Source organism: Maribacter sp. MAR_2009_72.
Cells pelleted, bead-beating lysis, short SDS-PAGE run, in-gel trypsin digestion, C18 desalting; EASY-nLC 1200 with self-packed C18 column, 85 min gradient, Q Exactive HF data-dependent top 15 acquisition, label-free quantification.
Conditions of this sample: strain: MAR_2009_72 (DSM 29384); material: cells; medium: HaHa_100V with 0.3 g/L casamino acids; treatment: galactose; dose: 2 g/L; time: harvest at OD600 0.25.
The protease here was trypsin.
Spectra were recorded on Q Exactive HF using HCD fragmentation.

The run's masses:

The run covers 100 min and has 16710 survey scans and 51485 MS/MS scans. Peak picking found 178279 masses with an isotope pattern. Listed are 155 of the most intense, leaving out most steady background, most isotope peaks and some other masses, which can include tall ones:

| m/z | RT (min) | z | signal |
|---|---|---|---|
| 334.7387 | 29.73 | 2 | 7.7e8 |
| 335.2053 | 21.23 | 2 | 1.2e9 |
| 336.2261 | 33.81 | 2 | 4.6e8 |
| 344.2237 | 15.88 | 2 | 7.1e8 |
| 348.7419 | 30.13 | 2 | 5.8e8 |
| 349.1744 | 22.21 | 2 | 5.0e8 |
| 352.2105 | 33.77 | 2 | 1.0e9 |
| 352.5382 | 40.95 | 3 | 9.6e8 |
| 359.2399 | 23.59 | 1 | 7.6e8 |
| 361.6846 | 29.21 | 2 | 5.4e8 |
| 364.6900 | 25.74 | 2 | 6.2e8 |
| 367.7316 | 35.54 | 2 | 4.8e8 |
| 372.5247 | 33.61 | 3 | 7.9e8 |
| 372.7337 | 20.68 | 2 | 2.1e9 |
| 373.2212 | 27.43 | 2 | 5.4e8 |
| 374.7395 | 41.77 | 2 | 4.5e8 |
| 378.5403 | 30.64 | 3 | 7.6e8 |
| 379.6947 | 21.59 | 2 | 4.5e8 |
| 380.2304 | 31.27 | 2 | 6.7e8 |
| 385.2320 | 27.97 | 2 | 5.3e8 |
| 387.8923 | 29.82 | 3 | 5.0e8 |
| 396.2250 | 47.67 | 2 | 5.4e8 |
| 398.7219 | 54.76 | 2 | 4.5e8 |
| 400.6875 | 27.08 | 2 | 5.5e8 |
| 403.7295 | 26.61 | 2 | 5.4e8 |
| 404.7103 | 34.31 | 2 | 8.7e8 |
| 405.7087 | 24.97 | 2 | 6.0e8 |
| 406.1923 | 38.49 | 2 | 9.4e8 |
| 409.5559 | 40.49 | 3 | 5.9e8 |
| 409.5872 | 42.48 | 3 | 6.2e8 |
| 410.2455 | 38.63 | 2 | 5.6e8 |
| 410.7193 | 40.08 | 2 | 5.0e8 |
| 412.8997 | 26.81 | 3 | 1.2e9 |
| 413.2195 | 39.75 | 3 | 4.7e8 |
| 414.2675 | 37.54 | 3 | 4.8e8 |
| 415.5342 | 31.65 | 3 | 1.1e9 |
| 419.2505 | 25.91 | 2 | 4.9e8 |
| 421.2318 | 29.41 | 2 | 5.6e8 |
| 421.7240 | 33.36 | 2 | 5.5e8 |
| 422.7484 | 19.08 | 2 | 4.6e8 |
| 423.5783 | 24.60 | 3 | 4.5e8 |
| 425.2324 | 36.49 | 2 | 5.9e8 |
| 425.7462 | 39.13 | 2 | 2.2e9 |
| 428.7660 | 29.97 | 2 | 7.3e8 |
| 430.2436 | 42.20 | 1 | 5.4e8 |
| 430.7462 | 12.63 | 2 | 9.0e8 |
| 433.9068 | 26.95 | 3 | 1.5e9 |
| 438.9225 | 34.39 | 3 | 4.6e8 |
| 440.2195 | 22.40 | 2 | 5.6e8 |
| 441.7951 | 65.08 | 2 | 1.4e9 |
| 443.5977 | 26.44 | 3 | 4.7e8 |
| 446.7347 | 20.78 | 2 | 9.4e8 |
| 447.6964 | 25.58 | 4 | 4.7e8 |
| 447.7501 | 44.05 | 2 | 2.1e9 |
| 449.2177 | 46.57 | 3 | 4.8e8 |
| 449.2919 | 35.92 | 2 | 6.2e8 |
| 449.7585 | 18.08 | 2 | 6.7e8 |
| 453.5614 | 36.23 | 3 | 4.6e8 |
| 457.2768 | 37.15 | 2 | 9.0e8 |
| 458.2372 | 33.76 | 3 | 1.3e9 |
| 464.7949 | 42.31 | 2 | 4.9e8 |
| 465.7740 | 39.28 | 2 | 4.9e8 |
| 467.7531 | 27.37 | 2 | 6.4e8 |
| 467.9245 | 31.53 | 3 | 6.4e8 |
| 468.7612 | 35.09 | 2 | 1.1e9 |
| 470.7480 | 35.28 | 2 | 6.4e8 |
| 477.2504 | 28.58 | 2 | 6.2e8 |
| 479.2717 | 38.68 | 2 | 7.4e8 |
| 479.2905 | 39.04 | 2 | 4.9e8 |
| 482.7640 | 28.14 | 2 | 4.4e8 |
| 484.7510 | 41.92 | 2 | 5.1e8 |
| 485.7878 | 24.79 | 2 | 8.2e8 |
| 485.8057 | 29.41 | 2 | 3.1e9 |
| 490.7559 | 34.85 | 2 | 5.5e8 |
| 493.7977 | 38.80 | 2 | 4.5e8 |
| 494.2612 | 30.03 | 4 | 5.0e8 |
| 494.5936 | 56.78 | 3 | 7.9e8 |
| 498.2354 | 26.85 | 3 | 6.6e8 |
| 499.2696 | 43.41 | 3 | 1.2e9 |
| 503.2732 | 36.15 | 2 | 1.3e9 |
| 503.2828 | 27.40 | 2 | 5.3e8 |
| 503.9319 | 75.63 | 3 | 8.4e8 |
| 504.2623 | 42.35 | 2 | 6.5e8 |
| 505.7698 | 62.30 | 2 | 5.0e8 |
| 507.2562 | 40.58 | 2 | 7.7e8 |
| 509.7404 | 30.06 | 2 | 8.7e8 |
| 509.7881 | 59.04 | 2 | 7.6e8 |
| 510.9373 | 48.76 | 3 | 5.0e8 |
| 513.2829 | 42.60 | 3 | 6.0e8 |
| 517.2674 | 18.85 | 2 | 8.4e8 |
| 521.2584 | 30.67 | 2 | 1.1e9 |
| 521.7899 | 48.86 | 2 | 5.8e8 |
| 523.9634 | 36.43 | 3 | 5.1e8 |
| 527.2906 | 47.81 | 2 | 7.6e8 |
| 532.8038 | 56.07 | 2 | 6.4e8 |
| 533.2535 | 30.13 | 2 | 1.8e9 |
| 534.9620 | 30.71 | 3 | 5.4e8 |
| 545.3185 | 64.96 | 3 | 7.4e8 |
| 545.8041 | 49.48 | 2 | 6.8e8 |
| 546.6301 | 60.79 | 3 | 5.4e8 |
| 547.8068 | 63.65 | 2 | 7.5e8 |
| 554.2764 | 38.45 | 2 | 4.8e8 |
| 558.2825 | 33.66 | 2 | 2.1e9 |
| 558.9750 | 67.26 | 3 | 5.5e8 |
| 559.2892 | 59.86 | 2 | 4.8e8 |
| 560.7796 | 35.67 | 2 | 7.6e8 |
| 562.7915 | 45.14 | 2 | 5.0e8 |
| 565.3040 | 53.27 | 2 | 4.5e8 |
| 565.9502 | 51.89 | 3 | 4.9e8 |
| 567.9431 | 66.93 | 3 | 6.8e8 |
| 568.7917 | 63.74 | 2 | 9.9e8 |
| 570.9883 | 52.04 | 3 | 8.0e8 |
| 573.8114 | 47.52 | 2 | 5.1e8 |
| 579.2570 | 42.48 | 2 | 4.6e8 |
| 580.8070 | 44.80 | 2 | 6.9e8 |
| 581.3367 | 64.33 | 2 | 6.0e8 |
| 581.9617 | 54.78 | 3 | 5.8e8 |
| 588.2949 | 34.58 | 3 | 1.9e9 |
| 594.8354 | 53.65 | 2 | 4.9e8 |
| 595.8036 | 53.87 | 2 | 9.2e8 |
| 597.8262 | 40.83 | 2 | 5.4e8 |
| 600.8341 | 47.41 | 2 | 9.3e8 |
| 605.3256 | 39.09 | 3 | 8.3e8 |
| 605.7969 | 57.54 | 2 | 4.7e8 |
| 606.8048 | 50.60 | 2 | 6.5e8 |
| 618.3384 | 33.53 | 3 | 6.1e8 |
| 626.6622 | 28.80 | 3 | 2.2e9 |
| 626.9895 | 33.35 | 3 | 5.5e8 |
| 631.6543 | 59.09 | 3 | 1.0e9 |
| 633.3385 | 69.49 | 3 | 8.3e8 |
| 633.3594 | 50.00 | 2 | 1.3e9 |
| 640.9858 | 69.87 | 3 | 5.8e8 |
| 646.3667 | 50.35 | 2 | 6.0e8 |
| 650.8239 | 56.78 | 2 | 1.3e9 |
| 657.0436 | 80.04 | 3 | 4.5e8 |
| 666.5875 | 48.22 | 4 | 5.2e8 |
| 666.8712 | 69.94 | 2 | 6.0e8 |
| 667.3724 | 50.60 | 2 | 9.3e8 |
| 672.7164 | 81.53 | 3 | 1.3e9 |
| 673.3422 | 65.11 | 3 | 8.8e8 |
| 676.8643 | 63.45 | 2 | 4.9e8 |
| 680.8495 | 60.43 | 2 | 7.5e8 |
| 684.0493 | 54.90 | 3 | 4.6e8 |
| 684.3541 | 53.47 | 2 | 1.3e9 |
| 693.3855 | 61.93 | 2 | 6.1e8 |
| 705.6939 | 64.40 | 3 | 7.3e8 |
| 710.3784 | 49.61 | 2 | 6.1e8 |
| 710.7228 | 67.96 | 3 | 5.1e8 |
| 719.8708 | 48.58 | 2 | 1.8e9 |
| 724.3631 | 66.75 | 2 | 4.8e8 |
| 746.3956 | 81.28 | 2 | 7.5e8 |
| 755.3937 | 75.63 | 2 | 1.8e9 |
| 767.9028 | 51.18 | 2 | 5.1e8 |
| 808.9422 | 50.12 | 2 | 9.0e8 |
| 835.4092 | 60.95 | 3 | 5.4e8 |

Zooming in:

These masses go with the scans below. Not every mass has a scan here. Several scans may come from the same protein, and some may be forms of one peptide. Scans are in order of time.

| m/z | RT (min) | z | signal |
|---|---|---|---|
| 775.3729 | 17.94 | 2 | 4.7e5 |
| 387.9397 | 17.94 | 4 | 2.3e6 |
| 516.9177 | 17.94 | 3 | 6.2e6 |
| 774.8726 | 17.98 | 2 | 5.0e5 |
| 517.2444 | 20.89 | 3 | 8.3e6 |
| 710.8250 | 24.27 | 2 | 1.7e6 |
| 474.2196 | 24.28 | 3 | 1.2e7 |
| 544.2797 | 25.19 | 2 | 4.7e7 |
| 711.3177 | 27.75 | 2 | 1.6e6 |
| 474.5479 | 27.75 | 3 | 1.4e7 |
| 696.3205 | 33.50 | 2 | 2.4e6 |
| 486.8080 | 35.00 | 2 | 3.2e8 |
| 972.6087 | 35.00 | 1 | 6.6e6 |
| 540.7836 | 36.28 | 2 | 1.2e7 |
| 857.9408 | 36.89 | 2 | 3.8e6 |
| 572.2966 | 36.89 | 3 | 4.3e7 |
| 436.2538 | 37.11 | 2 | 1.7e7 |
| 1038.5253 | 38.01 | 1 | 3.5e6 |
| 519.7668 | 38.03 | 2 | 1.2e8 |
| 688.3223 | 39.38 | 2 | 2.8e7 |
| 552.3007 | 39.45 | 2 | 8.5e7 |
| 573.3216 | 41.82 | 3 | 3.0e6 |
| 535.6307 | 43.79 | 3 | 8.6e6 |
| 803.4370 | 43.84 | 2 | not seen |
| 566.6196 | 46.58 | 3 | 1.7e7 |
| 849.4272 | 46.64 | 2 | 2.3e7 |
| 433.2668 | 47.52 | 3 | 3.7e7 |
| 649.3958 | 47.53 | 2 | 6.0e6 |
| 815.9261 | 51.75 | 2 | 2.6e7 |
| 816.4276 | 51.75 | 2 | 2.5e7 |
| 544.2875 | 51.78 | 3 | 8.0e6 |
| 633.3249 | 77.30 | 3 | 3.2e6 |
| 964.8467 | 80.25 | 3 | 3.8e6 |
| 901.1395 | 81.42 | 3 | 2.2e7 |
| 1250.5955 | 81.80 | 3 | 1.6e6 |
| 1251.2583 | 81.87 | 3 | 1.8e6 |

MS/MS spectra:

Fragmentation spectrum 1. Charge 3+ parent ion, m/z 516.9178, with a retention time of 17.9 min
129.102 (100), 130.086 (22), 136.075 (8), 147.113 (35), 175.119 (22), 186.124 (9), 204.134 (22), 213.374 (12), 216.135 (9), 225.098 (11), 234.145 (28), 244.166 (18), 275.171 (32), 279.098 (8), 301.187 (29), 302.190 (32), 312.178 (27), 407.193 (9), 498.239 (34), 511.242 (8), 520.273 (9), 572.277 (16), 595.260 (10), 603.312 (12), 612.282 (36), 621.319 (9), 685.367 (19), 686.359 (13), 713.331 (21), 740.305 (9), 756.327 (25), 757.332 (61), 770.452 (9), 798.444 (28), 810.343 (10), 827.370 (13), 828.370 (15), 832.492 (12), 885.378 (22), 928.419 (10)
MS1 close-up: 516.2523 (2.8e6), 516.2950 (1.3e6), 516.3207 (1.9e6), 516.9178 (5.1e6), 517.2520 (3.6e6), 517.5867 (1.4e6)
Possible identities: {"KYDLTTNTNGEHR": "confident"}
From: Na(+)-translocating NADH-quinone reductase subunit A (nqrA, A0ABY0U1D7, Maribacter dokdonensis)
Fragment matches: imm. Y 136.08, y1 175.12, y2 312.18, b3 407.19, y4 498.24, p-NH3³⁺ 511.24, b4 520.27, y5-NH3 595.26, b5-H2O 603.31, y5 612.28, b5 621.32, y6 713.33, y7-NH3 810.34, y7 827.37, y8 928.42

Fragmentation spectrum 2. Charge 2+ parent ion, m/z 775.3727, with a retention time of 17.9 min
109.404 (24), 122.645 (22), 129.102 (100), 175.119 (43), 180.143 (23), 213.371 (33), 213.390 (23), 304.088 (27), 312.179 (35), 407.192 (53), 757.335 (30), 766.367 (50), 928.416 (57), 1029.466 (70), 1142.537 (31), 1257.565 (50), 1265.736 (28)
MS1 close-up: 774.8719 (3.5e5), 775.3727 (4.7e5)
Possible identities: {"KYDLTTNTNGEHR as its M+1 isotope": "confident"}
From: Na(+)-translocating NADH-quinone reductase subunit A (nqrA, A0ABY0U1D7, Maribacter dokdonensis)
Fragment matches: y1 175.12, y2 312.18, b3 407.19, p-NH3²⁺ 766.37, y8 928.42, y9 1029.47, y10 1142.54, y11 1257.57

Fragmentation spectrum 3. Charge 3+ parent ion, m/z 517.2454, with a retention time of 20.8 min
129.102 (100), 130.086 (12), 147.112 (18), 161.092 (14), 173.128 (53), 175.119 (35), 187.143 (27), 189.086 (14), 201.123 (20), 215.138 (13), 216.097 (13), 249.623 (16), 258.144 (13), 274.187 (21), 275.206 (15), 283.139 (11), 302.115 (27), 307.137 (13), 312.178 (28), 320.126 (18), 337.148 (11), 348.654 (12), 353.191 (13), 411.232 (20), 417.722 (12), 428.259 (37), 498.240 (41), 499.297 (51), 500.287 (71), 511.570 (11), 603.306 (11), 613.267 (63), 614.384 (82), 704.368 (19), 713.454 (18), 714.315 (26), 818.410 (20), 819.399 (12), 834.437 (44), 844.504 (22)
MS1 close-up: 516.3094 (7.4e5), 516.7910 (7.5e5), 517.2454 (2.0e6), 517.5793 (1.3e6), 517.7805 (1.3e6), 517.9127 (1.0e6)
Against scan 1, the neutral mass is about 0.98 Da heavier. The peaks in common include that scan's y1, y2 and y4. Moved by the same mass: scan 1's y5 to 613.27, y6 to 714.32.
Possible identities: {"KYDLTTNTN(deam)GEHR": "probable"}
From: Na(+)-translocating NADH-quinone reductase subunit A (nqrA, A0ABY0U1D7, Maribacter dokdonensis)
Fragment matches: y1 175.12, y4²⁺ 249.62, y5²⁺ 307.14, y2 312.18, y6-H2O²⁺ 348.65, y4 498.24, p-NH3³⁺ 511.57, b5-H2O 603.31, y5 613.27, y6 714.32

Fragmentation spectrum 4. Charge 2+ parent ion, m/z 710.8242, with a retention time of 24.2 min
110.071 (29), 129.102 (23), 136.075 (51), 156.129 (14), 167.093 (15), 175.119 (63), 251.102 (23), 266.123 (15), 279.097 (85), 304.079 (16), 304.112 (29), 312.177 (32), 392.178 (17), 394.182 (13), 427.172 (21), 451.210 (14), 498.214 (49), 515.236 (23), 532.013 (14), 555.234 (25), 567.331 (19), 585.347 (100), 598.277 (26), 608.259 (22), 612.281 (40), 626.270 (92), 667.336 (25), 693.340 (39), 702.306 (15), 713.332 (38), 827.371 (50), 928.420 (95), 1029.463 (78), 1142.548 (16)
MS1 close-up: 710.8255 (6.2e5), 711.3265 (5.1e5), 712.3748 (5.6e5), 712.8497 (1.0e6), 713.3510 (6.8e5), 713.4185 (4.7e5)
Relative to scan 1, this peptide measures about 128.10 Da lighter. The peaks in common include scan 1's y1, y2, y5, y6, y7 and y8. Moved by the same mass: that scan's b3 to 279.10 (b2 here), b4 to 392.18 (b3 here).
Possible identities: {"YDLTTNTNGEHR": "confident"}
From: Na(+)-translocating NADH-quinone reductase subunit A (nqrA, A0ABY0U1D7, Maribacter dokdonensis)
Fragment matches: imm. H 110.07, imm. Y 136.08, y1 175.12, a2 251.10, b2 279.10, y2 312.18, b3 392.18, y9²⁺ 515.24, y5 612.28, p-NH3²⁺ 702.31, y6 713.33, y7 827.37, y8 928.42, y9 1029.46, y10 1142.55

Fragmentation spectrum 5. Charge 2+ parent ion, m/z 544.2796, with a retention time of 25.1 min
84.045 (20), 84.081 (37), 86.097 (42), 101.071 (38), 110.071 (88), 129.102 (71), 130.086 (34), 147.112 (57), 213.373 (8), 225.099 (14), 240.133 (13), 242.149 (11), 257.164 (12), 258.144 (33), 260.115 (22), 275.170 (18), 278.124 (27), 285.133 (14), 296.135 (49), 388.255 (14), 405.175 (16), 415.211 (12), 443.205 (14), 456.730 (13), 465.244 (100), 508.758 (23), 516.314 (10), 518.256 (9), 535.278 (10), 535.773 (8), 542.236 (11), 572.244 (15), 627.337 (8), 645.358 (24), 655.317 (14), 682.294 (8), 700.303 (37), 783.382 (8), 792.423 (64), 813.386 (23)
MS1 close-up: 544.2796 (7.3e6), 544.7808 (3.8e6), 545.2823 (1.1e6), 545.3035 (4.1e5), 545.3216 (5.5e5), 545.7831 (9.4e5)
Possible identities: {"ASHFEQLQK": "confident"}
Fragment matches: imm. E-H2O 84.05, imm. K-NH3 84.08, imm. L/I 86.10, imm. Q 101.07, imm. H 110.07, y1-H2O 129.10, y1-NH3 130.09, y1 147.11, SH internal 225.10, QL internal 242.15, y2-NH3 258.14, y2 275.17, b3-H2O 278.12, HF internal 285.13, b3 296.14, y3 388.26, FEQ internal 405.18, b4 443.21, y7-NH3²⁺ 456.73, y7²⁺ 465.24, y8²⁺ 508.76, y4 516.31, FEQL internal 518.26, p-H2O²⁺ 535.28, HFEQ internal 542.24, b5 572.24, y5 645.36, b6-H2O 682.29, b6 700.30, y6 792.42, b7 813.39

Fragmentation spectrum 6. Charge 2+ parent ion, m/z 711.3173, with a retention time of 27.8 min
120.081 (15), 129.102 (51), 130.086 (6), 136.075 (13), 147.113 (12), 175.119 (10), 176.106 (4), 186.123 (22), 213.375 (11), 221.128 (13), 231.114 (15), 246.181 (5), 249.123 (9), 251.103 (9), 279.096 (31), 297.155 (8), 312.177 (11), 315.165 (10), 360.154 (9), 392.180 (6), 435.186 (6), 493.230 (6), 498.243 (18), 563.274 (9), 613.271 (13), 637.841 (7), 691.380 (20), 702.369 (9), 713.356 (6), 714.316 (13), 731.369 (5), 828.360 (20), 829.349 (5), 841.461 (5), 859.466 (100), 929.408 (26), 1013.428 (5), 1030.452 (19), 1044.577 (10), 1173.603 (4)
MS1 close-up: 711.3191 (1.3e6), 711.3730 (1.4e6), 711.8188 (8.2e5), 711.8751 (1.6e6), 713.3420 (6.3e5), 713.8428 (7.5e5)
Relative to scan 4, this peptide measures about 0.99 Da heavier. Recurring here: that scan's b2, b3, y1 and y2. Shifted by that mass: scan 4's y5 to 613.27, y6 to 714.32, y7 to 828.36, y8 to 929.41, y9 to 1030.45.
Possible identities: {"YDLTTNTN(deam)GEHR": "confident"}
From: Na(+)-translocating NADH-quinone reductase subunit A (nqrA, A0ABY0U1D7, Maribacter dokdonensis)
Fragment matches: imm. Y 136.08, y1 175.12, a2 251.10, b2 279.10, y2 312.18, b3 392.18, b4 493.23, y4 498.24, y10-H2O²⁺ 563.27, y5 613.27, y6 714.32, y7 828.36, y8 929.41, y9-NH3 1013.43, y9 1030.45

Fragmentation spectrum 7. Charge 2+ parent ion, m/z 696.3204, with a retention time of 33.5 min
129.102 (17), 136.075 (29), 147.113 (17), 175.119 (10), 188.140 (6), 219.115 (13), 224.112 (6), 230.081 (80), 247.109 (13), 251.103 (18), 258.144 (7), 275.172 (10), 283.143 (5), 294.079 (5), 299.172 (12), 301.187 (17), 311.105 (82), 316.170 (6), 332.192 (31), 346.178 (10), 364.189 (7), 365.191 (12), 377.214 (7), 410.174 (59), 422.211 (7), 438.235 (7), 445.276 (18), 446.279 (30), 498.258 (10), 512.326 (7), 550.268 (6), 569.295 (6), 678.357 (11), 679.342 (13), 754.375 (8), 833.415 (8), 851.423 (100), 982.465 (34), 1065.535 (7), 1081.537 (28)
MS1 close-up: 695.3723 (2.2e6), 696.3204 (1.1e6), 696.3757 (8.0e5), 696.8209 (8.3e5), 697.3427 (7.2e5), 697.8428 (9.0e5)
Possible identities: {"YM(ox)VMPGQATSYK": "confident"}
Fragment matches: y1-H2O 129.10, imm. Y 136.08, y1 147.11, b2-CH4SO 247.11, SY internal 251.10, PGQ internal 283.14, b2 311.11, b3-CH4SO 346.18, b3 410.17, y4 498.26, y5 569.30, y6-H2O 679.34, y7 754.38, y8-H2O 833.42, y8 851.42, y9 982.47, y10 1081.54

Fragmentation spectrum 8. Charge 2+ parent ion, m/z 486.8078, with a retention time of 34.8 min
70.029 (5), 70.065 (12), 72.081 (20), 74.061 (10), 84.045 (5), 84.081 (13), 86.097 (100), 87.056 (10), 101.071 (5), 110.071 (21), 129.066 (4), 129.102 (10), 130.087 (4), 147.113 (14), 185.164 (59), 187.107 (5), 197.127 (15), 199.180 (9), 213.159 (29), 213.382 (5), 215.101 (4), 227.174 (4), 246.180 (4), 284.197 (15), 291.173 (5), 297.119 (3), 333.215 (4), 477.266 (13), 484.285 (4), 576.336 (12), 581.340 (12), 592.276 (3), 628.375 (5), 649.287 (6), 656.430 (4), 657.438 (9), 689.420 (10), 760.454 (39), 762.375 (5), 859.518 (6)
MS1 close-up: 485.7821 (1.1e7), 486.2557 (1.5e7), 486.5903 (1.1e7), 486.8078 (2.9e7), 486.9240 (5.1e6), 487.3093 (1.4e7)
Possible identities: {"IVALVGSSVK": "confident"}
From: Na(+)-translocating NADH-quinone reductase subunit A (nqrA, A0ABY0U1D7, Maribacter dokdonensis)
Fragment matches: imm. V 72.08, imm. K-NH3 84.08, imm. L/I 86.10, y1-H2O 129.10, y1-NH3 130.09, y1 147.11, a2 185.16, SV internal 187.11, b2 213.16, y2 246.18, b3 284.20, y3 333.22, y5 477.27, y6 576.34, y7 689.42, y8 760.45, y9 859.52

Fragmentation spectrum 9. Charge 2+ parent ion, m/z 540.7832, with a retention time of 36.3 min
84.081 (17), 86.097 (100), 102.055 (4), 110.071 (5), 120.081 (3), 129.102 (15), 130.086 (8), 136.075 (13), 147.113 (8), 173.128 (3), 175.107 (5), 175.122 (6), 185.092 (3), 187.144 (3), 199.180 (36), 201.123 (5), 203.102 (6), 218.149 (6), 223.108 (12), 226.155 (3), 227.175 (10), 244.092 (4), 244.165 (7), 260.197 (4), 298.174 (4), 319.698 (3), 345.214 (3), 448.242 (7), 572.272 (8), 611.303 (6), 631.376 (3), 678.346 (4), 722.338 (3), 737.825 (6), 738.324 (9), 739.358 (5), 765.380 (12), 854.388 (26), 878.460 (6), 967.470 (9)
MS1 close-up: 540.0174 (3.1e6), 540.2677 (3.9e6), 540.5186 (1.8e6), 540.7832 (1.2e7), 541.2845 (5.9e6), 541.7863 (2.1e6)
Possible identities: {"ILDQYTEAK": "confident"}
Fragment matches: imm. K-NH3 84.08, imm. L/I 86.10, imm. E 102.06, y1-H2O 129.10, y1-NH3 130.09, imm. Y 136.08, y1 147.11, a2 199.18, y2-NH3 201.12, y2 218.15, b2 227.18, DQ internal 244.09, y4 448.24, y5 611.30, y6-NH3 722.34, y6 739.36, y7 854.39, y8 967.47

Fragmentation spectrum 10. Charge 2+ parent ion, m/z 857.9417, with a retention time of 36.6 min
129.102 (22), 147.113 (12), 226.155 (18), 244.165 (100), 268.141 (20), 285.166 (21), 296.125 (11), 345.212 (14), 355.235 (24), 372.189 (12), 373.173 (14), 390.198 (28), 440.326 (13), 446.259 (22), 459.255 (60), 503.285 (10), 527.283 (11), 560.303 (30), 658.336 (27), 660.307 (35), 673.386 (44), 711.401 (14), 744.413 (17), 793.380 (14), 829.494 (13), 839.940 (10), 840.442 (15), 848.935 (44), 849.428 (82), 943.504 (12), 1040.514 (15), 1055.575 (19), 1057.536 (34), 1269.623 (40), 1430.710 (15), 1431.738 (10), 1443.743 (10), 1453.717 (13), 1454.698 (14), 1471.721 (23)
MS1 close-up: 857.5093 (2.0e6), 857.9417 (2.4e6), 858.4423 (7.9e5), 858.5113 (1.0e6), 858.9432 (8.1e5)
Possible identities: {"QRPYDVIANPDTTPK": "confident"}
From: Na(+)-translocating NADH-quinone reductase subunit A (nqrA, A0ABY0U1D7, Maribacter dokdonensis)
Fragment matches: y1-H2O 129.10, y1 147.11, y2-H2O 226.16, y2 244.17, b2-NH3 268.14, b2 285.17, y3 345.21, y4 446.26, y6 658.34, b5 660.31, p-H2O²⁺ 848.94, p-NH3²⁺ 849.43, b8 943.50, b9-NH3 1040.51, y10 1055.58, b9 1057.54, b11 1269.62, y13 1430.71, b13-H2O 1453.72, b13-NH3 1454.70, b13 1471.72

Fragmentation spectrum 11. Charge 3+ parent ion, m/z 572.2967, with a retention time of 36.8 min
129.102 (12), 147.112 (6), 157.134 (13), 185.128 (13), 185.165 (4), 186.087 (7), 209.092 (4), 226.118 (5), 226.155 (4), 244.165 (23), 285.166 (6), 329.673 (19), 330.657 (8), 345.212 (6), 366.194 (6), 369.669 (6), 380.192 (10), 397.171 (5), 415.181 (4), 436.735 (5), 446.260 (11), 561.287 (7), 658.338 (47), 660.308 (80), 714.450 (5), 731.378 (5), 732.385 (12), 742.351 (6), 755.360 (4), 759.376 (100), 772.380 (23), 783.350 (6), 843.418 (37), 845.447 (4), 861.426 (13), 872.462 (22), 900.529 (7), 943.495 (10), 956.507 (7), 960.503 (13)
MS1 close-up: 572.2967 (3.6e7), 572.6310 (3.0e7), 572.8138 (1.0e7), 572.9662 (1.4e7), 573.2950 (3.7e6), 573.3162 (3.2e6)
The same neutral mass as scan 10, in a different charge state and at about the same time. The peaks in common include scan 10's b2, b5, b8, y1, y2, y3, y4 and y6.
Possible identities: {"QRPYDVIANPDTTPK": "confident"}
From: Na(+)-translocating NADH-quinone reductase subunit A (nqrA, A0ABY0U1D7, Maribacter dokdonensis)
Fragment matches: y1-H2O 129.10, y1 147.11, IA-CO internal 157.13, IA internal 185.13, AN internal 186.09, y2-H2O 226.16, y2 244.17, b2 285.17, y6²⁺ 329.67, b5²⁺ 330.66, y3 345.21, b6²⁺ 380.19, PDTT internal 415.18, b7²⁺ 436.74, y4 446.26, y5 561.29, y6 658.34, b5 660.31, a6 731.38, b6-NH3 742.35, y7-NH3 755.36, b6 759.38, y7 772.38, y8 843.42, b7 872.46, b8 943.50, y9 956.51

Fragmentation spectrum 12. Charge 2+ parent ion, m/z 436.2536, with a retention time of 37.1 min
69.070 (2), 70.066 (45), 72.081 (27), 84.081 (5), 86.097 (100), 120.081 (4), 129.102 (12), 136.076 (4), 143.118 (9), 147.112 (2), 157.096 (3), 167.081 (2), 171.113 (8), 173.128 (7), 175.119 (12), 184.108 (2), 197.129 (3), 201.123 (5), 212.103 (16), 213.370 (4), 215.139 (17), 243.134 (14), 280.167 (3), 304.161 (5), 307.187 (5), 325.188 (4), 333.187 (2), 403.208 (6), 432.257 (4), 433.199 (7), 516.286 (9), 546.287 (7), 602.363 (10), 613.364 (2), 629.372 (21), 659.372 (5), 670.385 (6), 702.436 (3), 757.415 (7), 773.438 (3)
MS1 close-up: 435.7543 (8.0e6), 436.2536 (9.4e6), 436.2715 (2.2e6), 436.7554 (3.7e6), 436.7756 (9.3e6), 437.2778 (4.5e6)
Possible identities: {"LELLNNR": "probable"}
Fragment matches: imm. L/I 86.10, y1 175.12, a2 215.14, b2 243.13, y3 403.21, y4 516.29, y5 629.37

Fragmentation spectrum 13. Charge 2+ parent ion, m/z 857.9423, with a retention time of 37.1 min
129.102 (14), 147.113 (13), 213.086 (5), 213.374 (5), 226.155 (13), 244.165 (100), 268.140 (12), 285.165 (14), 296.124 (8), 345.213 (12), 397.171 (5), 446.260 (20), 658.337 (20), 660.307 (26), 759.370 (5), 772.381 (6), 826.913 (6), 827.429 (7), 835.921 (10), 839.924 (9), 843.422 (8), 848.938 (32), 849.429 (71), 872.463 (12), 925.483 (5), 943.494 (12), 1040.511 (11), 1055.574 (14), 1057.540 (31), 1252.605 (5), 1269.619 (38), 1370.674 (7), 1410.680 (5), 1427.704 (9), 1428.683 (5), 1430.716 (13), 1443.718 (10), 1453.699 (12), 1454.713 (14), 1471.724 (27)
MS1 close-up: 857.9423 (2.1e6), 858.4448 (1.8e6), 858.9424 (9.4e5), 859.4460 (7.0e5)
The same precursor as scan 10. Recurring here: that scan's b13, y1, y2, y3, y4, y6, y10 and y13.
Possible identities: {"QRPYDVIANPDTTPK": "confident"}
From: Na(+)-translocating NADH-quinone reductase subunit A (nqrA, A0ABY0U1D7, Maribacter dokdonensis)
Fragment matches: y1-H2O 129.10, y1 147.11, PD internal 213.09, y2-H2O 226.16, y2 244.17, b2-NH3 268.14, b2 285.17, y3 345.21, y4 446.26, y6 658.34, b5 660.31, b6 759.37, y7 772.38, y8 843.42, p-H2O²⁺ 848.94, p-NH3²⁺ 849.43, b7 872.46, b8-H2O 925.48, b8 943.49, b9-NH3 1040.51, y10 1055.57, b9 1057.54, b11-NH3 1252.61, b11 1269.62, b12 1370.67, y13 1430.72, a13 1443.72, b13-H2O 1453.70, b13-H2O iso1 1454.71, b13 1471.72

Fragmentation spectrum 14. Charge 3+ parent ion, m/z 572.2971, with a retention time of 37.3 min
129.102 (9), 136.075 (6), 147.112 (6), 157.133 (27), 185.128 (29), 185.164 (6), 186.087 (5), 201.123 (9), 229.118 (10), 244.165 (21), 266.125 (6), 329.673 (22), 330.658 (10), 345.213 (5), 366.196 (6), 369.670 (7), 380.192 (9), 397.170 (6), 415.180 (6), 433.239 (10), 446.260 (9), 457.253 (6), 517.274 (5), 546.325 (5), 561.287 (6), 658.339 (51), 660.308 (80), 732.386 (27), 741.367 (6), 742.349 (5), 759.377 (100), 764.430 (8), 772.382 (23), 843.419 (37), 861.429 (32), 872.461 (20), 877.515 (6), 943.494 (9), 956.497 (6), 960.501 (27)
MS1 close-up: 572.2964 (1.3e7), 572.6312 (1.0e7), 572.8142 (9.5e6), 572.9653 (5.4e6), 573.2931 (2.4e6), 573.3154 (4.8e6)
The same neutral mass as scan 13, at another charge and at about the same time. Recurring here: that scan's b8, y1, y2, y3, y4, y6, y7 and y8.
Possible identities: {"QRPYDVIANPDTTPK": "confident"}
From: Na(+)-translocating NADH-quinone reductase subunit A (nqrA, A0ABY0U1D7, Maribacter dokdonensis)
Fragment matches: y1-H2O 129.10, imm. Y 136.08, y1 147.11, IA-CO internal 157.13, IA internal 185.13, AN internal 186.09, y2 244.17, y6²⁺ 329.67, b5²⁺ 330.66, y3 345.21, b6²⁺ 380.19, PDTT internal 415.18, y4 446.26, y5 561.29, y6 658.34, b5 660.31, b6-H2O 741.37, b6-NH3 742.35, b6 759.38, y7 772.38, y8 843.42, b7 872.46, b8 943.49, y9 956.50

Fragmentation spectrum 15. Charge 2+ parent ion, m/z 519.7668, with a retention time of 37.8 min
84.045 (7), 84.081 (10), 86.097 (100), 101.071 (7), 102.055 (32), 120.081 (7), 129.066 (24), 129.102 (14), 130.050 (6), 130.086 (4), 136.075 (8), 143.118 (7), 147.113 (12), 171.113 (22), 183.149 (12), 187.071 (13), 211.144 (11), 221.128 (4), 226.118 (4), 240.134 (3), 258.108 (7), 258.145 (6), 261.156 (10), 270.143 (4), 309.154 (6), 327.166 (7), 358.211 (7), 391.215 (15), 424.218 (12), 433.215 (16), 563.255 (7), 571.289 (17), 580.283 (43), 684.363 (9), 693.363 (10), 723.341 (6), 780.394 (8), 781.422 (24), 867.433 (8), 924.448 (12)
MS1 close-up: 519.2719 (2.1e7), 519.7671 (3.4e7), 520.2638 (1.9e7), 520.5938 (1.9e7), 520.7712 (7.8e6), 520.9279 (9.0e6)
Possible identities: {"AGEPLFYNK": "confident"}
From: Na(+)-translocating NADH-quinone reductase subunit A (nqrA, A0ABY0U1D7, Maribacter dokdonensis)
Fragment matches: imm. E-H2O 84.05, imm. K-NH3 84.08, imm. L/I 86.10, a2 101.07, imm. E 102.06, imm. F 120.08, b2 129.07, y1-H2O 129.10, y1-NH3 130.09, imm. Y 136.08, y1 147.11, PL-CO internal 183.15, GE internal 187.07, PL internal 211.14, b3 258.11, y2 261.16, PLF internal 358.21, y6²⁺ 391.22, y3 424.22, y4 571.29, y5 684.36, y6 781.42

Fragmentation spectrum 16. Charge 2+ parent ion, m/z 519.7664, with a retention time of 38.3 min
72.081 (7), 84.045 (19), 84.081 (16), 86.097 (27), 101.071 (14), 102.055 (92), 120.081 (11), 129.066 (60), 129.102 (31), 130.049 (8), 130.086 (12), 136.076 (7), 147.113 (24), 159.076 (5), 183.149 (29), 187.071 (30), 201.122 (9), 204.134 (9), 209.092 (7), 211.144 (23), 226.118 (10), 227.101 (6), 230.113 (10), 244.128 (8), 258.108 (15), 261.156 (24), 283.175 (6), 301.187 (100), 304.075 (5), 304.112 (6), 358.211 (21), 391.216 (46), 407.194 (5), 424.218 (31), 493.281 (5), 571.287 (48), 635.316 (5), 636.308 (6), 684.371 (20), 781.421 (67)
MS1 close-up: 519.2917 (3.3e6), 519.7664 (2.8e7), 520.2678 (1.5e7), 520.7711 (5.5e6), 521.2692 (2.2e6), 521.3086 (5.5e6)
The same precursor as scan 15. The peaks in common include that scan's b3, y1, y2, y3, y4, y5, y6 and y6²⁺.
Possible identities: {"AGEPLFYNK": "confident"}
From: Na(+)-translocating NADH-quinone reductase subunit A (nqrA, A0ABY0U1D7, Maribacter dokdonensis)
Fragment matches: imm. E-H2O 84.05, imm. K-NH3 84.08, imm. L/I 86.10, a2 101.07, imm. E 102.06, imm. F 120.08, b2 129.07, y1-H2O 129.10, y1-NH3 130.09, imm. Y 136.08, y1 147.11, GE-CO internal 159.08, PL-CO internal 183.15, GE internal 187.07, EP-H2O internal 209.09, PL internal 211.14, EP internal 227.10, a3 230.11, y2-NH3 244.13, b3 258.11, y2 261.16, PLF internal 358.21, y6²⁺ 391.22, y3-NH3 407.19, y3 424.22, y4 571.29, PLFYN internal 635.32, y5 684.37, y6 781.42

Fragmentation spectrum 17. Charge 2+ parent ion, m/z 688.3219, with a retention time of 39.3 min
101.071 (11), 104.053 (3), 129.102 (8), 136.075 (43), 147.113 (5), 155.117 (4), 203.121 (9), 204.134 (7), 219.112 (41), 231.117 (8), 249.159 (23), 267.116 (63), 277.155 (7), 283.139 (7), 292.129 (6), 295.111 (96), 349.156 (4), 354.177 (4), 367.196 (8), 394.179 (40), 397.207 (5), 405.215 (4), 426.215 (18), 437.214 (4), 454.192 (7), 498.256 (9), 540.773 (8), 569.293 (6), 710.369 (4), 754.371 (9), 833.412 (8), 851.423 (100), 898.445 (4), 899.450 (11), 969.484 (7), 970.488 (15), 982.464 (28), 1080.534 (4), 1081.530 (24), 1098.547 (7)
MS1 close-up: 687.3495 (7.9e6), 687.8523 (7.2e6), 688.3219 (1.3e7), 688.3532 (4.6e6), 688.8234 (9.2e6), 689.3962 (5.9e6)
Relative to scan 7, this peptide measures about 16.00 Da lighter. Recurring here: that scan's y1, y4, y5, y7, y8, y9 and y10. Moved by the same mass: scan 7's b2 to 295.11, b3 to 394.18.
Possible identities: {"YMVMPGQATSYK": "confident"}
Fragment matches: imm. Q 101.07, imm. M 104.05, y1-H2O 129.10, imm. Y 136.08, y1 147.11, MV-CO internal 203.12, MV internal 231.12, a2 267.12, PGQ internal 283.14, b2 295.11, PGQA internal 354.18, b3 394.18, y3 397.21, y8²⁺ 426.22, y4 498.26, y5 569.29, y7 754.37, y8-H2O 833.41, y8 851.42, y9 982.46, y10 1081.53

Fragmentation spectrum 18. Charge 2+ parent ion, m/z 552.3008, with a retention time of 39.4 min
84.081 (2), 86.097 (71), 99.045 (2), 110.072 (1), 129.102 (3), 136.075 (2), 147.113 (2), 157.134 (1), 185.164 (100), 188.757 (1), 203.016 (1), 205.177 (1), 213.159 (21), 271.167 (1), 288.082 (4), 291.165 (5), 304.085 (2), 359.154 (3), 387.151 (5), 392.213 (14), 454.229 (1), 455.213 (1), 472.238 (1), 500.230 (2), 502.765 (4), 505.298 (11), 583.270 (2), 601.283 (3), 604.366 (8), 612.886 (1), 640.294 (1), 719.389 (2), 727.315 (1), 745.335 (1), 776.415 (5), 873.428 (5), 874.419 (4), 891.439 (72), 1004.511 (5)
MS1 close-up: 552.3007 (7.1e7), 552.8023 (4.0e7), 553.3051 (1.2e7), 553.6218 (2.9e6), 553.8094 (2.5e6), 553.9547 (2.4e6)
Possible identities: {"VIN(deam)GDVLTGSK": "confident"}
From: Na(+)-translocating NADH-quinone reductase subunit A (nqrA, A0ABY0U1D7, Maribacter dokdonensis)
Fragment matches: imm. K-NH3 84.08, imm. L/I 86.10, y1-H2O 129.10, y1 147.11, a2 185.16, b2 213.16, N(deam)GD internal 288.08, y3 291.17, N(deam)GDV internal 387.15, y4 392.21, a5 472.24, b5 500.23, y10²⁺ 502.77, y5 505.30, y6 604.37, y7 719.39, y8 776.42, y9-H2O 873.43, y9-NH3 874.42, y9 891.44, y10 1004.51

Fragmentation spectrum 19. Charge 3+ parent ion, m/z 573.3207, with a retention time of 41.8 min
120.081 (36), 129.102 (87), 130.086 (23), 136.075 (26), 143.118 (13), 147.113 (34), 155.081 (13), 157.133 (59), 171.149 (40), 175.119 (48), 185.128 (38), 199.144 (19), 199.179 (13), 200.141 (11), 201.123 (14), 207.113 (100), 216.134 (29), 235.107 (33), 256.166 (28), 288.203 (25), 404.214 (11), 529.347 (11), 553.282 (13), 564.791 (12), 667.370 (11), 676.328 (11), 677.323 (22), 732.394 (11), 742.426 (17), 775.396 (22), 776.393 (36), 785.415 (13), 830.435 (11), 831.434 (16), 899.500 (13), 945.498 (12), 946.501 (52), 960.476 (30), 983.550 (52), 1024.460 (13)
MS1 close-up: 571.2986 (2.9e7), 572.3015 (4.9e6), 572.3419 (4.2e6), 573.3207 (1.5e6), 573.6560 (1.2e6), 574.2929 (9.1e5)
Possible identities: unknown

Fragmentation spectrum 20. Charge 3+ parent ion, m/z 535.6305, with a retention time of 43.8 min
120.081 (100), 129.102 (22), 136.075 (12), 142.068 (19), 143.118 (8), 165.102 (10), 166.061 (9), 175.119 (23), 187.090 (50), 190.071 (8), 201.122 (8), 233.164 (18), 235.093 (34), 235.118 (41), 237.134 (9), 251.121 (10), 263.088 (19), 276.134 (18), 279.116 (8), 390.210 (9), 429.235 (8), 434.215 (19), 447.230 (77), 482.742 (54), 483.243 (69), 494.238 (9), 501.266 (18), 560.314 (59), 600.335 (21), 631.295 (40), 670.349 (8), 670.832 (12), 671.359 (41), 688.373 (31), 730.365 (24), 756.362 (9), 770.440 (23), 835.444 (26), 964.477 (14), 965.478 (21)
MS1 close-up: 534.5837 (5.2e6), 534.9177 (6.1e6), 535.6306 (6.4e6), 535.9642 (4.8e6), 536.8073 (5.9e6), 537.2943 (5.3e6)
Possible identities: {"AVKDSGIVFQIGSQR": "confident"}
Fragment matches: imm. F 120.08, a2 143.12, y1 175.12, FQ internal 276.13, y3 390.21, y4 447.23, b5 501.27, y5 560.31, y6 688.37, b8 770.44, y7 835.44
Likely co-fragmented peptide: MMFIDPHVHMTSR (3+, m/z 534.58): b2 263.09, y4 494.24, y5 631.30, y6 730.37, y8 964.48

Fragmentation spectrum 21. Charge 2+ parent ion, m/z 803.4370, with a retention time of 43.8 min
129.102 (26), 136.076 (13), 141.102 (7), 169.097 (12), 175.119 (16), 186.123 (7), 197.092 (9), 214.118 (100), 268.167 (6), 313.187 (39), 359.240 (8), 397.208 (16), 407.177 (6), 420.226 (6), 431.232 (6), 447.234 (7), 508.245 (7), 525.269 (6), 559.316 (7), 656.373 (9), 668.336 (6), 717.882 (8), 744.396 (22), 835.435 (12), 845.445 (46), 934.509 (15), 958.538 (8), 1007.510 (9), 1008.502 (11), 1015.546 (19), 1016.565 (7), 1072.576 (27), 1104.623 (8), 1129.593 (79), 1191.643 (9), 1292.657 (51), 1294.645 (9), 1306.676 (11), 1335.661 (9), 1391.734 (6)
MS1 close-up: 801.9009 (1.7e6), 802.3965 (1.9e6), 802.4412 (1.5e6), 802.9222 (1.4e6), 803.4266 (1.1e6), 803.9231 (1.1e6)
Possible identities: {"AVKDSGIVFQIGSQR as its M+1 isotope": "probable"}
Fragment matches: y1 175.12, b4-NH3 397.21, y4 447.23, y13²⁺ 717.88, y7 835.44, y8 934.51, y10 1104.62, y11 1191.64, y12 1306.68

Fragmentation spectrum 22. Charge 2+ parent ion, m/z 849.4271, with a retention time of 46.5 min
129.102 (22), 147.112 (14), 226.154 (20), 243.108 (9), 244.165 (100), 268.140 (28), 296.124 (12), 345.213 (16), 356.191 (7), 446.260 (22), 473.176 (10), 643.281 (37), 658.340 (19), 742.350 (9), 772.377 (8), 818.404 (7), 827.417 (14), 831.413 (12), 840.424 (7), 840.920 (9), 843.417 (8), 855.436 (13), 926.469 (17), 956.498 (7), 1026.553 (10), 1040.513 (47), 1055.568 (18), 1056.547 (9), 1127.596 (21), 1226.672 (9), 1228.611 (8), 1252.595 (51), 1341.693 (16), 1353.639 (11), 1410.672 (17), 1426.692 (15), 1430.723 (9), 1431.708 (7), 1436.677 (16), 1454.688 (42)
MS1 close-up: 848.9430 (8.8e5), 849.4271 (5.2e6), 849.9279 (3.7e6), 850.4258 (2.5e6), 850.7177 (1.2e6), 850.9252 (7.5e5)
Relative to scan 11, the neutral mass is about 17.03 Da lighter. Shared peaks include scan 11's y1, y2, y3, y4, y6, y7, y8 and y9. Shifted by that mass: scan 11's b2 to 268.14, b5 to 643.28, b6 to 742.35, b7 to 855.44, b8 to 926.47.
Possible identities: {"(pyro)-QRPYDVIANPDTTPK": "confident"}
From: Na(+)-translocating NADH-quinone reductase subunit A (nqrA, A0ABY0U1D7, Maribacter dokdonensis)
Fragment matches: y1-H2O 129.10, y1 147.11, y2-H2O 226.15, y2 244.17, b2 268.14, y3 345.21, y4 446.26, b5 643.28, y6 658.34, b6 742.35, y7 772.38, p-H2O²⁺ 840.42, p-NH3²⁺ 840.92, y8 843.42, b7 855.44, b8 926.47, y9 956.50, b9 1040.51, y10 1055.57, b11 1252.60, b12 1353.64, a13 1426.69, y13 1430.72, b13-H2O 1436.68, b13 1454.69
Likely co-fragmented peptide: NQLLTATAGEAIMAHR (2+, m/z 848.94): b2 243.11, b3 356.19, y7 827.42, y12 1228.61, y13 1341.69

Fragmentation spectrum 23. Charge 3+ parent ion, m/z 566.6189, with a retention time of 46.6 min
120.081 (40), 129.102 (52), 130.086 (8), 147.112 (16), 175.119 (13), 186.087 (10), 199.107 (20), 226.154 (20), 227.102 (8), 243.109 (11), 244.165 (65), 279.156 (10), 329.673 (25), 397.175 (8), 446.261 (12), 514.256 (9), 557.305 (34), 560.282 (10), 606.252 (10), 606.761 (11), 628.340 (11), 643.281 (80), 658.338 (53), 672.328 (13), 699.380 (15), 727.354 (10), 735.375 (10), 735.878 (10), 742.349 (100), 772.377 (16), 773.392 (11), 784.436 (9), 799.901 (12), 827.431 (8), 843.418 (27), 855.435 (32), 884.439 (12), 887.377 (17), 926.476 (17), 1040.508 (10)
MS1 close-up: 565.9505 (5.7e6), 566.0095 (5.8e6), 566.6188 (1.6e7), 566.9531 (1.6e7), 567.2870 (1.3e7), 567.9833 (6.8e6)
The same neutral mass as scan 22, in a different charge state and at about the same time. The peaks in common include that scan's b8, b9, y1, y2, y4, y6, y7 and y8.
Possible identities: {"(pyro)-QRPYDVIANPDTTPK": "confident"}
From: Na(+)-translocating NADH-quinone reductase subunit A (nqrA, A0ABY0U1D7, Maribacter dokdonensis)
Fragment matches: y1-H2O 129.10, y1-NH3 130.09, y1 147.11, AN internal 186.09, TP internal 199.11, y2-H2O 226.15, y2 244.17, y6²⁺ 329.67, y4 446.26, b10-H2O²⁺ 560.28, b5 643.28, y6 658.34, b6 742.35, y7 772.38, y8 843.42, b7 855.44, b8 926.48, b9 1040.51

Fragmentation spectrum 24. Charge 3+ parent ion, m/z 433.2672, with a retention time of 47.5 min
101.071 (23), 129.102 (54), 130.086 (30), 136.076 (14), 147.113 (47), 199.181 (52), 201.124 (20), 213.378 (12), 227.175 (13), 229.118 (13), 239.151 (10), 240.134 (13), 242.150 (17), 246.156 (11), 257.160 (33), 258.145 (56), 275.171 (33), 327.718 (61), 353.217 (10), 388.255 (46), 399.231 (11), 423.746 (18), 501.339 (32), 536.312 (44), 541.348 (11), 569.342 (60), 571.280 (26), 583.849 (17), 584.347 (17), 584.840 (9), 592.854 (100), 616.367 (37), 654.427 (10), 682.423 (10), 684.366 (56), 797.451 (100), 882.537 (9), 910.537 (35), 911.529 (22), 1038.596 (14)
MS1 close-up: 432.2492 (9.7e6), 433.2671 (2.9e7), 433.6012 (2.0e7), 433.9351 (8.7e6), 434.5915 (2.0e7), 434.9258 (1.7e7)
Possible identities: {"IIREGLDLLQK": "confident"}
From: Na(+)-translocating NADH-quinone reductase subunit A (nqrA, A0ABY0U1D7, Maribacter dokdonensis)
Fragment matches: imm. Q 101.07, y1-H2O 129.10, y1-NH3 130.09, y1 147.11, a2 199.18, LD-CO internal 201.12, b2 227.18, LD internal 229.12, LQ internal 242.15, y2-H2O 257.16, y2-NH3 258.15, y2 275.17, y3 388.26, b7²⁺ 399.23, y4 501.34, y9²⁺ 536.31, a5 541.35, b5 569.34, y10-H2O²⁺ 583.85, y10-H2O²⁺ iso1 584.35, y10²⁺ 592.85, y5 616.37, a6 654.43, b6 682.42, b7 797.45, a8 882.54, b8 910.54

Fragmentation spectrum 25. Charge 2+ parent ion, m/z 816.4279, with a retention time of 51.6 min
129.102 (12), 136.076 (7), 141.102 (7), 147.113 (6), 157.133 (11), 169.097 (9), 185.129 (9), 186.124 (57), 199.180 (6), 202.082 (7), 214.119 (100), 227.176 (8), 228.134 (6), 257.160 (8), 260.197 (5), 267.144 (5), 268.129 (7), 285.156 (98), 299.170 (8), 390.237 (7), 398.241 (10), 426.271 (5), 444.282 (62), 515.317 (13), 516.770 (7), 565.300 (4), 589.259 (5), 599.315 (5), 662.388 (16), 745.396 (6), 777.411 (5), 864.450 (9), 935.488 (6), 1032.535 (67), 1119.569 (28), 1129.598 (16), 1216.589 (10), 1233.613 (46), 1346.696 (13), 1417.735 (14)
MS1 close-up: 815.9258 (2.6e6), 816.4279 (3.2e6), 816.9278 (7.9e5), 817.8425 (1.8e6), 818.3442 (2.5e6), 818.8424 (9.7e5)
Possible identities: {"NVAINSPASDFAPSLK as its M+1 isotope": "confident"}
Fragment matches: y1-H2O 129.10, PA-CO internal 141.10, y1 147.11, AI-CO internal 157.13, PA internal 169.10, AI internal 185.13, a2 186.12, NS internal 202.08, b2 214.12, IN internal 228.13, a3 257.16, y2 260.20, b3-H2O 267.14, b3-NH3 268.13, b3 285.16, AIN internal 299.17, b4 398.24, y4-H2O 426.27, y4 444.28, y5 515.32, y10²⁺ 516.77, PASDFA internal 589.26, b6 599.32, y6 662.39, y7 777.41, y8 864.45, y9 935.49, y10 1032.54, y11 1119.57, y12-NH3 1216.59, y12 1233.61, y13 1346.70, y14 1417.74

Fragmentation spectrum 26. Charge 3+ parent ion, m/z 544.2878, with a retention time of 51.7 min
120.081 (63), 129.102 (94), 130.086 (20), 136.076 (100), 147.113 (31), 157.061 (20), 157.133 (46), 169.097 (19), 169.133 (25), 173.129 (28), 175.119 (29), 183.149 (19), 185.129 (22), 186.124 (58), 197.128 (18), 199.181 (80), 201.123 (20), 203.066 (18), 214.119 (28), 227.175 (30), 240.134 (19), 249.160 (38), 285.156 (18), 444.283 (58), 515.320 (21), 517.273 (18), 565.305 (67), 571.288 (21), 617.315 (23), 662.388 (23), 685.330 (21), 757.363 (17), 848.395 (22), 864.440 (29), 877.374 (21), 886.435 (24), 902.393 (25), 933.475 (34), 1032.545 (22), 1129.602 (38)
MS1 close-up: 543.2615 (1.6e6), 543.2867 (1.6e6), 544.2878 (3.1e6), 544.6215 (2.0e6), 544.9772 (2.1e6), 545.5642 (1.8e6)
Possible identities: {"NVAINSPASDFAPSLK": "confident"}
Fragment matches: imm. F 120.08, y1-H2O 129.10, y1-NH3 130.09, y1 147.11, a2 186.12, b2 214.12, y5-H2O²⁺ 249.16, b3 285.16, y4 444.28, y5 515.32, y12²⁺ 617.32, y6 662.39, y8 864.44, y10 1032.55

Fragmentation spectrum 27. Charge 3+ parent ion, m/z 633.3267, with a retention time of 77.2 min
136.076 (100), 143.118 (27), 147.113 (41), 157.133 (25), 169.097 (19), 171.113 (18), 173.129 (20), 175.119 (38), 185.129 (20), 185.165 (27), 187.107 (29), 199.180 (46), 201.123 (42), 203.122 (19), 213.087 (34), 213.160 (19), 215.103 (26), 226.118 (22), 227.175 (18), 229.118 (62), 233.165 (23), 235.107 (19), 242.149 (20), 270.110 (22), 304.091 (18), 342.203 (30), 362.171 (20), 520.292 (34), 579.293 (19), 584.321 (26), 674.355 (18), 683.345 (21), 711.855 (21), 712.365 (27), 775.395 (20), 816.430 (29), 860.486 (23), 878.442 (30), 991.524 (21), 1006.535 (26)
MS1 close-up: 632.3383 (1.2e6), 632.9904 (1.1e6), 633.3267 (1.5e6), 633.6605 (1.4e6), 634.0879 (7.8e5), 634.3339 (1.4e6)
Possible identities: {"VDFLGPDFFNLPEMKK as its M+1 isotope": "likely"}
Fragment matches: y1 147.11, a2 187.11, b2 215.10, b3 362.17, y11²⁺ 683.35, y12²⁺ 711.86, y8 1006.54

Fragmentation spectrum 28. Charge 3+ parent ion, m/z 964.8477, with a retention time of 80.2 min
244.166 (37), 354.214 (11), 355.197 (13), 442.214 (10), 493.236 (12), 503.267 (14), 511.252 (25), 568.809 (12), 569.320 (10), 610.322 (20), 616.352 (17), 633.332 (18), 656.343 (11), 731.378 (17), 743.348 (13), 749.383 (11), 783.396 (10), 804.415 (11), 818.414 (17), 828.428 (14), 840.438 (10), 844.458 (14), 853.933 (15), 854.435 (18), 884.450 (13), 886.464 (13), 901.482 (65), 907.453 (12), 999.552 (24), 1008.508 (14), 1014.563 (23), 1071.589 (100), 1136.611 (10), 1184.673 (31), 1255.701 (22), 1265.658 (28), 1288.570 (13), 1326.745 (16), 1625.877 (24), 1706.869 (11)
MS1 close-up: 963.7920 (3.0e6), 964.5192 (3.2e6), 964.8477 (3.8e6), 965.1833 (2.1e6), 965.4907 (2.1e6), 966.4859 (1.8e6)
Possible identities: {"GVELHNVSGPHPAGLVGTQINKVDPINK as its M+2 isotope": "possible", "GVELHN(deam)VSGPHPAGLVGTQINKVDPINK as its M+1 isotope": "unlikely"}
From: Na(+)-translocating NADH-quinone reductase subunit A (nqrA, A0ABY0U1D7, Maribacter dokdonensis), if the peptide is right
Fragment matches, taking the likeliest candidate: b7-H2O 731.38, b7 749.38, b8-H2O 818.41, y19²⁺ 999.55, y21²⁺ 1071.59, y12 1326.75

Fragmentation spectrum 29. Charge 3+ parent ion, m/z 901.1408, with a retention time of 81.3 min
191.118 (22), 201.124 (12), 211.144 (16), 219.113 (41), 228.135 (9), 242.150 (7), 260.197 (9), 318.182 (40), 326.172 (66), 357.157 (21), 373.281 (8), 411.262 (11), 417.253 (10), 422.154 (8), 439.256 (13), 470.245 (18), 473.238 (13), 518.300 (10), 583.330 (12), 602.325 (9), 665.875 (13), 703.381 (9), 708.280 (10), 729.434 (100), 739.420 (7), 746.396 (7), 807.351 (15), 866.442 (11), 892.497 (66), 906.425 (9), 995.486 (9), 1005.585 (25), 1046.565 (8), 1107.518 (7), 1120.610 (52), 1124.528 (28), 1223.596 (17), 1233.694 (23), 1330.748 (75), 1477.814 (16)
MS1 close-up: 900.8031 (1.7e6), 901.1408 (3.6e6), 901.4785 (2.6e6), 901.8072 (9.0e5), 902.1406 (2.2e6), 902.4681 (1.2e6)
Possible identities: {"AFVVTGQYEEVFPLDIYPMQLLK as its M+1 isotope": "probable"}
Fragment matches: a2 191.12, VT internal 201.12, PL internal 211.14, b2 219.11, QL internal 242.15, y2 260.20, b3 318.18, PLD internal 326.17, PMQ internal 357.16, y3 373.28, b4 417.25, YEE internal 422.15, PLDI internal 439.26, PMQL internal 470.25, EVFP internal 473.24, b5 518.30, PMQLL internal 583.33, y11²⁺ 665.88, b7 703.38, y6 729.43, b8 866.44, y7 892.50, b9 995.49, y8 1005.59, y9 1120.61, b10 1124.53, b11 1223.60, y10 1233.69, y11 1330.75, y12 1477.81

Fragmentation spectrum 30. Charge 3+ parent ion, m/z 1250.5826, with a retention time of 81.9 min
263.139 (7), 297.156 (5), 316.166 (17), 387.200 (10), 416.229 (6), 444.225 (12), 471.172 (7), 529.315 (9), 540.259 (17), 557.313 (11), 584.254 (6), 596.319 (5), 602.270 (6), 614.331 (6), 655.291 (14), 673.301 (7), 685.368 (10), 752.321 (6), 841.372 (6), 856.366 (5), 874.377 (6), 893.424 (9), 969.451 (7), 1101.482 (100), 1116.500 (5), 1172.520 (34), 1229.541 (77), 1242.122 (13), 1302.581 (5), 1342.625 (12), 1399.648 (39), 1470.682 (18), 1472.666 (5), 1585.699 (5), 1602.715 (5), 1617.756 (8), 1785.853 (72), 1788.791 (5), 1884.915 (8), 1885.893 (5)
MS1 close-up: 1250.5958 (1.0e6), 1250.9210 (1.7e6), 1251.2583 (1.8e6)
Possible identities: {"ETEELANSIEGENSVYVVPAFAGLGAPYWDMYAR as its M+1 isotope": "likely", "ETEELANSIEGEN(deam)SVYVVPAFAGLGAPYWDMYAR": "unlikely"}
Fragment matches, taking the likeliest candidate: VY internal 263.14, PAF internal 316.17, PAFA internal 387.20, PAFAG internal 444.23, b4-H2O 471.17, y4 540.26, PAFAGL internal 557.31, b5-H2O 584.25, b5 602.27, y5 655.29, b6 673.30, y6 841.37, b8-H2O 856.37, b8 874.38, y16²⁺ 893.42, b9-H2O 969.45, y8 1101.48, b10 1116.50, y9 1172.52, y10 1229.54, b12 1302.58, y11 1342.63, y12 1399.65, y13 1470.68, b15-NH3 1585.70, b15 1602.72, y14 1617.76, y16 1785.85, y17 1884.92

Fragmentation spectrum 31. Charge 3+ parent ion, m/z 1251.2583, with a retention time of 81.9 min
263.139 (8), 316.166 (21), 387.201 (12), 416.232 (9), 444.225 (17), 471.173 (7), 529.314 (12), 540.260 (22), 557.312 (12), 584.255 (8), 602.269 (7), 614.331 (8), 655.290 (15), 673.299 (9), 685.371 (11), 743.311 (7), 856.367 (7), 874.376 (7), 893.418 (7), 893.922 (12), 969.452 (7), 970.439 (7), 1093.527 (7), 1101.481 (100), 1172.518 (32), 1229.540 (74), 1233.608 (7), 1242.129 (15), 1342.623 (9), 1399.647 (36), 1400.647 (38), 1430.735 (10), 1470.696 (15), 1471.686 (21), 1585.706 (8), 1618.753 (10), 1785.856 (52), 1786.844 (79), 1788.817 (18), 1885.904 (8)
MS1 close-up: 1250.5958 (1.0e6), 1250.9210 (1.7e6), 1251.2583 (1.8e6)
Possible identities: {"ETEELANSIEGENSVYVVPAFAGLGAPYWDMYAR as its M+3 isotope": "likely", "ETEELANSIEGEN(deam)SVYVVPAFAGLGAPYWDMYAR as its M+2 isotope": "unlikely"}
Fragment matches, taking the likeliest candidate: VY internal 263.14, PAF internal 316.17, PAFA internal 387.20, PAFAG internal 444.23, b4-H2O 471.17, y4 540.26, PAFAGL internal 557.31, b5-H2O 584.26, b5 602.27, y5 655.29, b6 673.30, b8-H2O 856.37, b8 874.38, y16²⁺ 893.42, y16²⁺ iso1 893.92, b9-H2O 969.45, b9-NH3 970.44, y8 1101.48, y9 1172.52, y10 1229.54, y11 1342.62, y12 1399.65, y12 iso1 1400.65, y13 1470.70, b15-NH3 1585.71, y16 1785.86

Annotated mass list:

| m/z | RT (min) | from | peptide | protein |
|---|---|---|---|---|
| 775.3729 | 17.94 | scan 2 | KYDLTTNTNGEHR as its M+1 isotope | nqrA |
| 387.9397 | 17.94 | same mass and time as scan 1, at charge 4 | KYDLTTNTNGEHR | nqrA |
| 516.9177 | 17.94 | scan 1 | KYDLTTNTNGEHR | nqrA |
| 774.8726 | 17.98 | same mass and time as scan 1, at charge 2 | KYDLTTNTNGEHR | nqrA |
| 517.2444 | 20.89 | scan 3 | KYDLTTNTN(deam)GEHR | nqrA |
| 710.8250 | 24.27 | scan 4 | YDLTTNTNGEHR | nqrA |
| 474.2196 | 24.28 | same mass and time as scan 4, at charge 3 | YDLTTNTNGEHR | nqrA |
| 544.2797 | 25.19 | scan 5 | ASHFEQLQK | - |
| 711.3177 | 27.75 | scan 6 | YDLTTNTN(deam)GEHR | nqrA |
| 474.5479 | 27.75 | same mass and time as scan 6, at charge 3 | YDLTTNTN(deam)GEHR | nqrA |
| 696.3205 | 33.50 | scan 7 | YM(ox)VMPGQATSYK | - |
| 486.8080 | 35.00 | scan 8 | IVALVGSSVK | nqrA |
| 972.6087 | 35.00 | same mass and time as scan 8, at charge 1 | IVALVGSSVK | nqrA |
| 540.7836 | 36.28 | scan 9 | ILDQYTEAK | - |
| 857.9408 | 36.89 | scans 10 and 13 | QRPYDVIANPDTTPK | nqrA |
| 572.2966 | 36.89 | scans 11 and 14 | QRPYDVIANPDTTPK | nqrA |
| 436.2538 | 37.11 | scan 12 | LELLNNR | - |
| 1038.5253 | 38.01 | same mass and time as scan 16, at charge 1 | AGEPLFYNK | nqrA |
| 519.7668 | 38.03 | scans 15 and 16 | AGEPLFYNK | nqrA |
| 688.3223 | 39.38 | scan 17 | YMVMPGQATSYK | - |
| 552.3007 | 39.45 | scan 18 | VIN(deam)GDVLTGSK | nqrA |
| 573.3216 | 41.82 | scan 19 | no label | - |
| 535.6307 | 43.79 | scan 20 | AVKDSGIVFQIGSQR | - |
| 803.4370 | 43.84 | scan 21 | AVKDSGIVFQIGSQR as its M+1 isotope | - |
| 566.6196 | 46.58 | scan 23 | (pyro)-QRPYDVIANPDTTPK | nqrA |
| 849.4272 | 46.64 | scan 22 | (pyro)-QRPYDVIANPDTTPK | nqrA |
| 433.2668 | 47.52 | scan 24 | IIREGLDLLQK | nqrA |
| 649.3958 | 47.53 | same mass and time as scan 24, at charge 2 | IIREGLDLLQK | nqrA |
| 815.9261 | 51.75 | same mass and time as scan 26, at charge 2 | NVAINSPASDFAPSLK | - |
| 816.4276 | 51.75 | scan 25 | NVAINSPASDFAPSLK as its M+1 isotope | - |
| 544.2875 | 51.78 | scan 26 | NVAINSPASDFAPSLK | - |
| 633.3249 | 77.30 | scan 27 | VDFLGPDFFNLPEMKK as its M+1 isotope (uncertain) | - |
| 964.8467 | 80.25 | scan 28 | GVELHNVSGPHPAGLVGTQINKVDPINK as its M+2 isotope (only a guess) | nqrA, if the peptide is right |
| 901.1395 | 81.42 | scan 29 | AFVVTGQYEEVFPLDIYPMQLLK as its M+1 isotope | - |
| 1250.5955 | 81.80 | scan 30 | ETEELANSIEGENSVYVVPAFAGLGAPYWDMYAR as its M+1 isotope (uncertain) | - |
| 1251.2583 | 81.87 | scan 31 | ETEELANSIEGENSVYVVPAFAGLGAPYWDMYAR as its M+3 isotope (uncertain) | - |

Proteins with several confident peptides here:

- Scans 1, 2, 3, 4, 6, 8, 10, 11, 13, 14, 15, 16, 18, 22, 23 and 24: 7 peptides of Na(+)-translocating NADH-quinone reductase subunit A (nqrA, A0ABY0U1D7, Maribacter dokdonensis). These scans cover residues 56-64, 134-148, 262-271, 300-310, 362-374 and 436-446 of its 449 residues. Scan 28 may belong here too.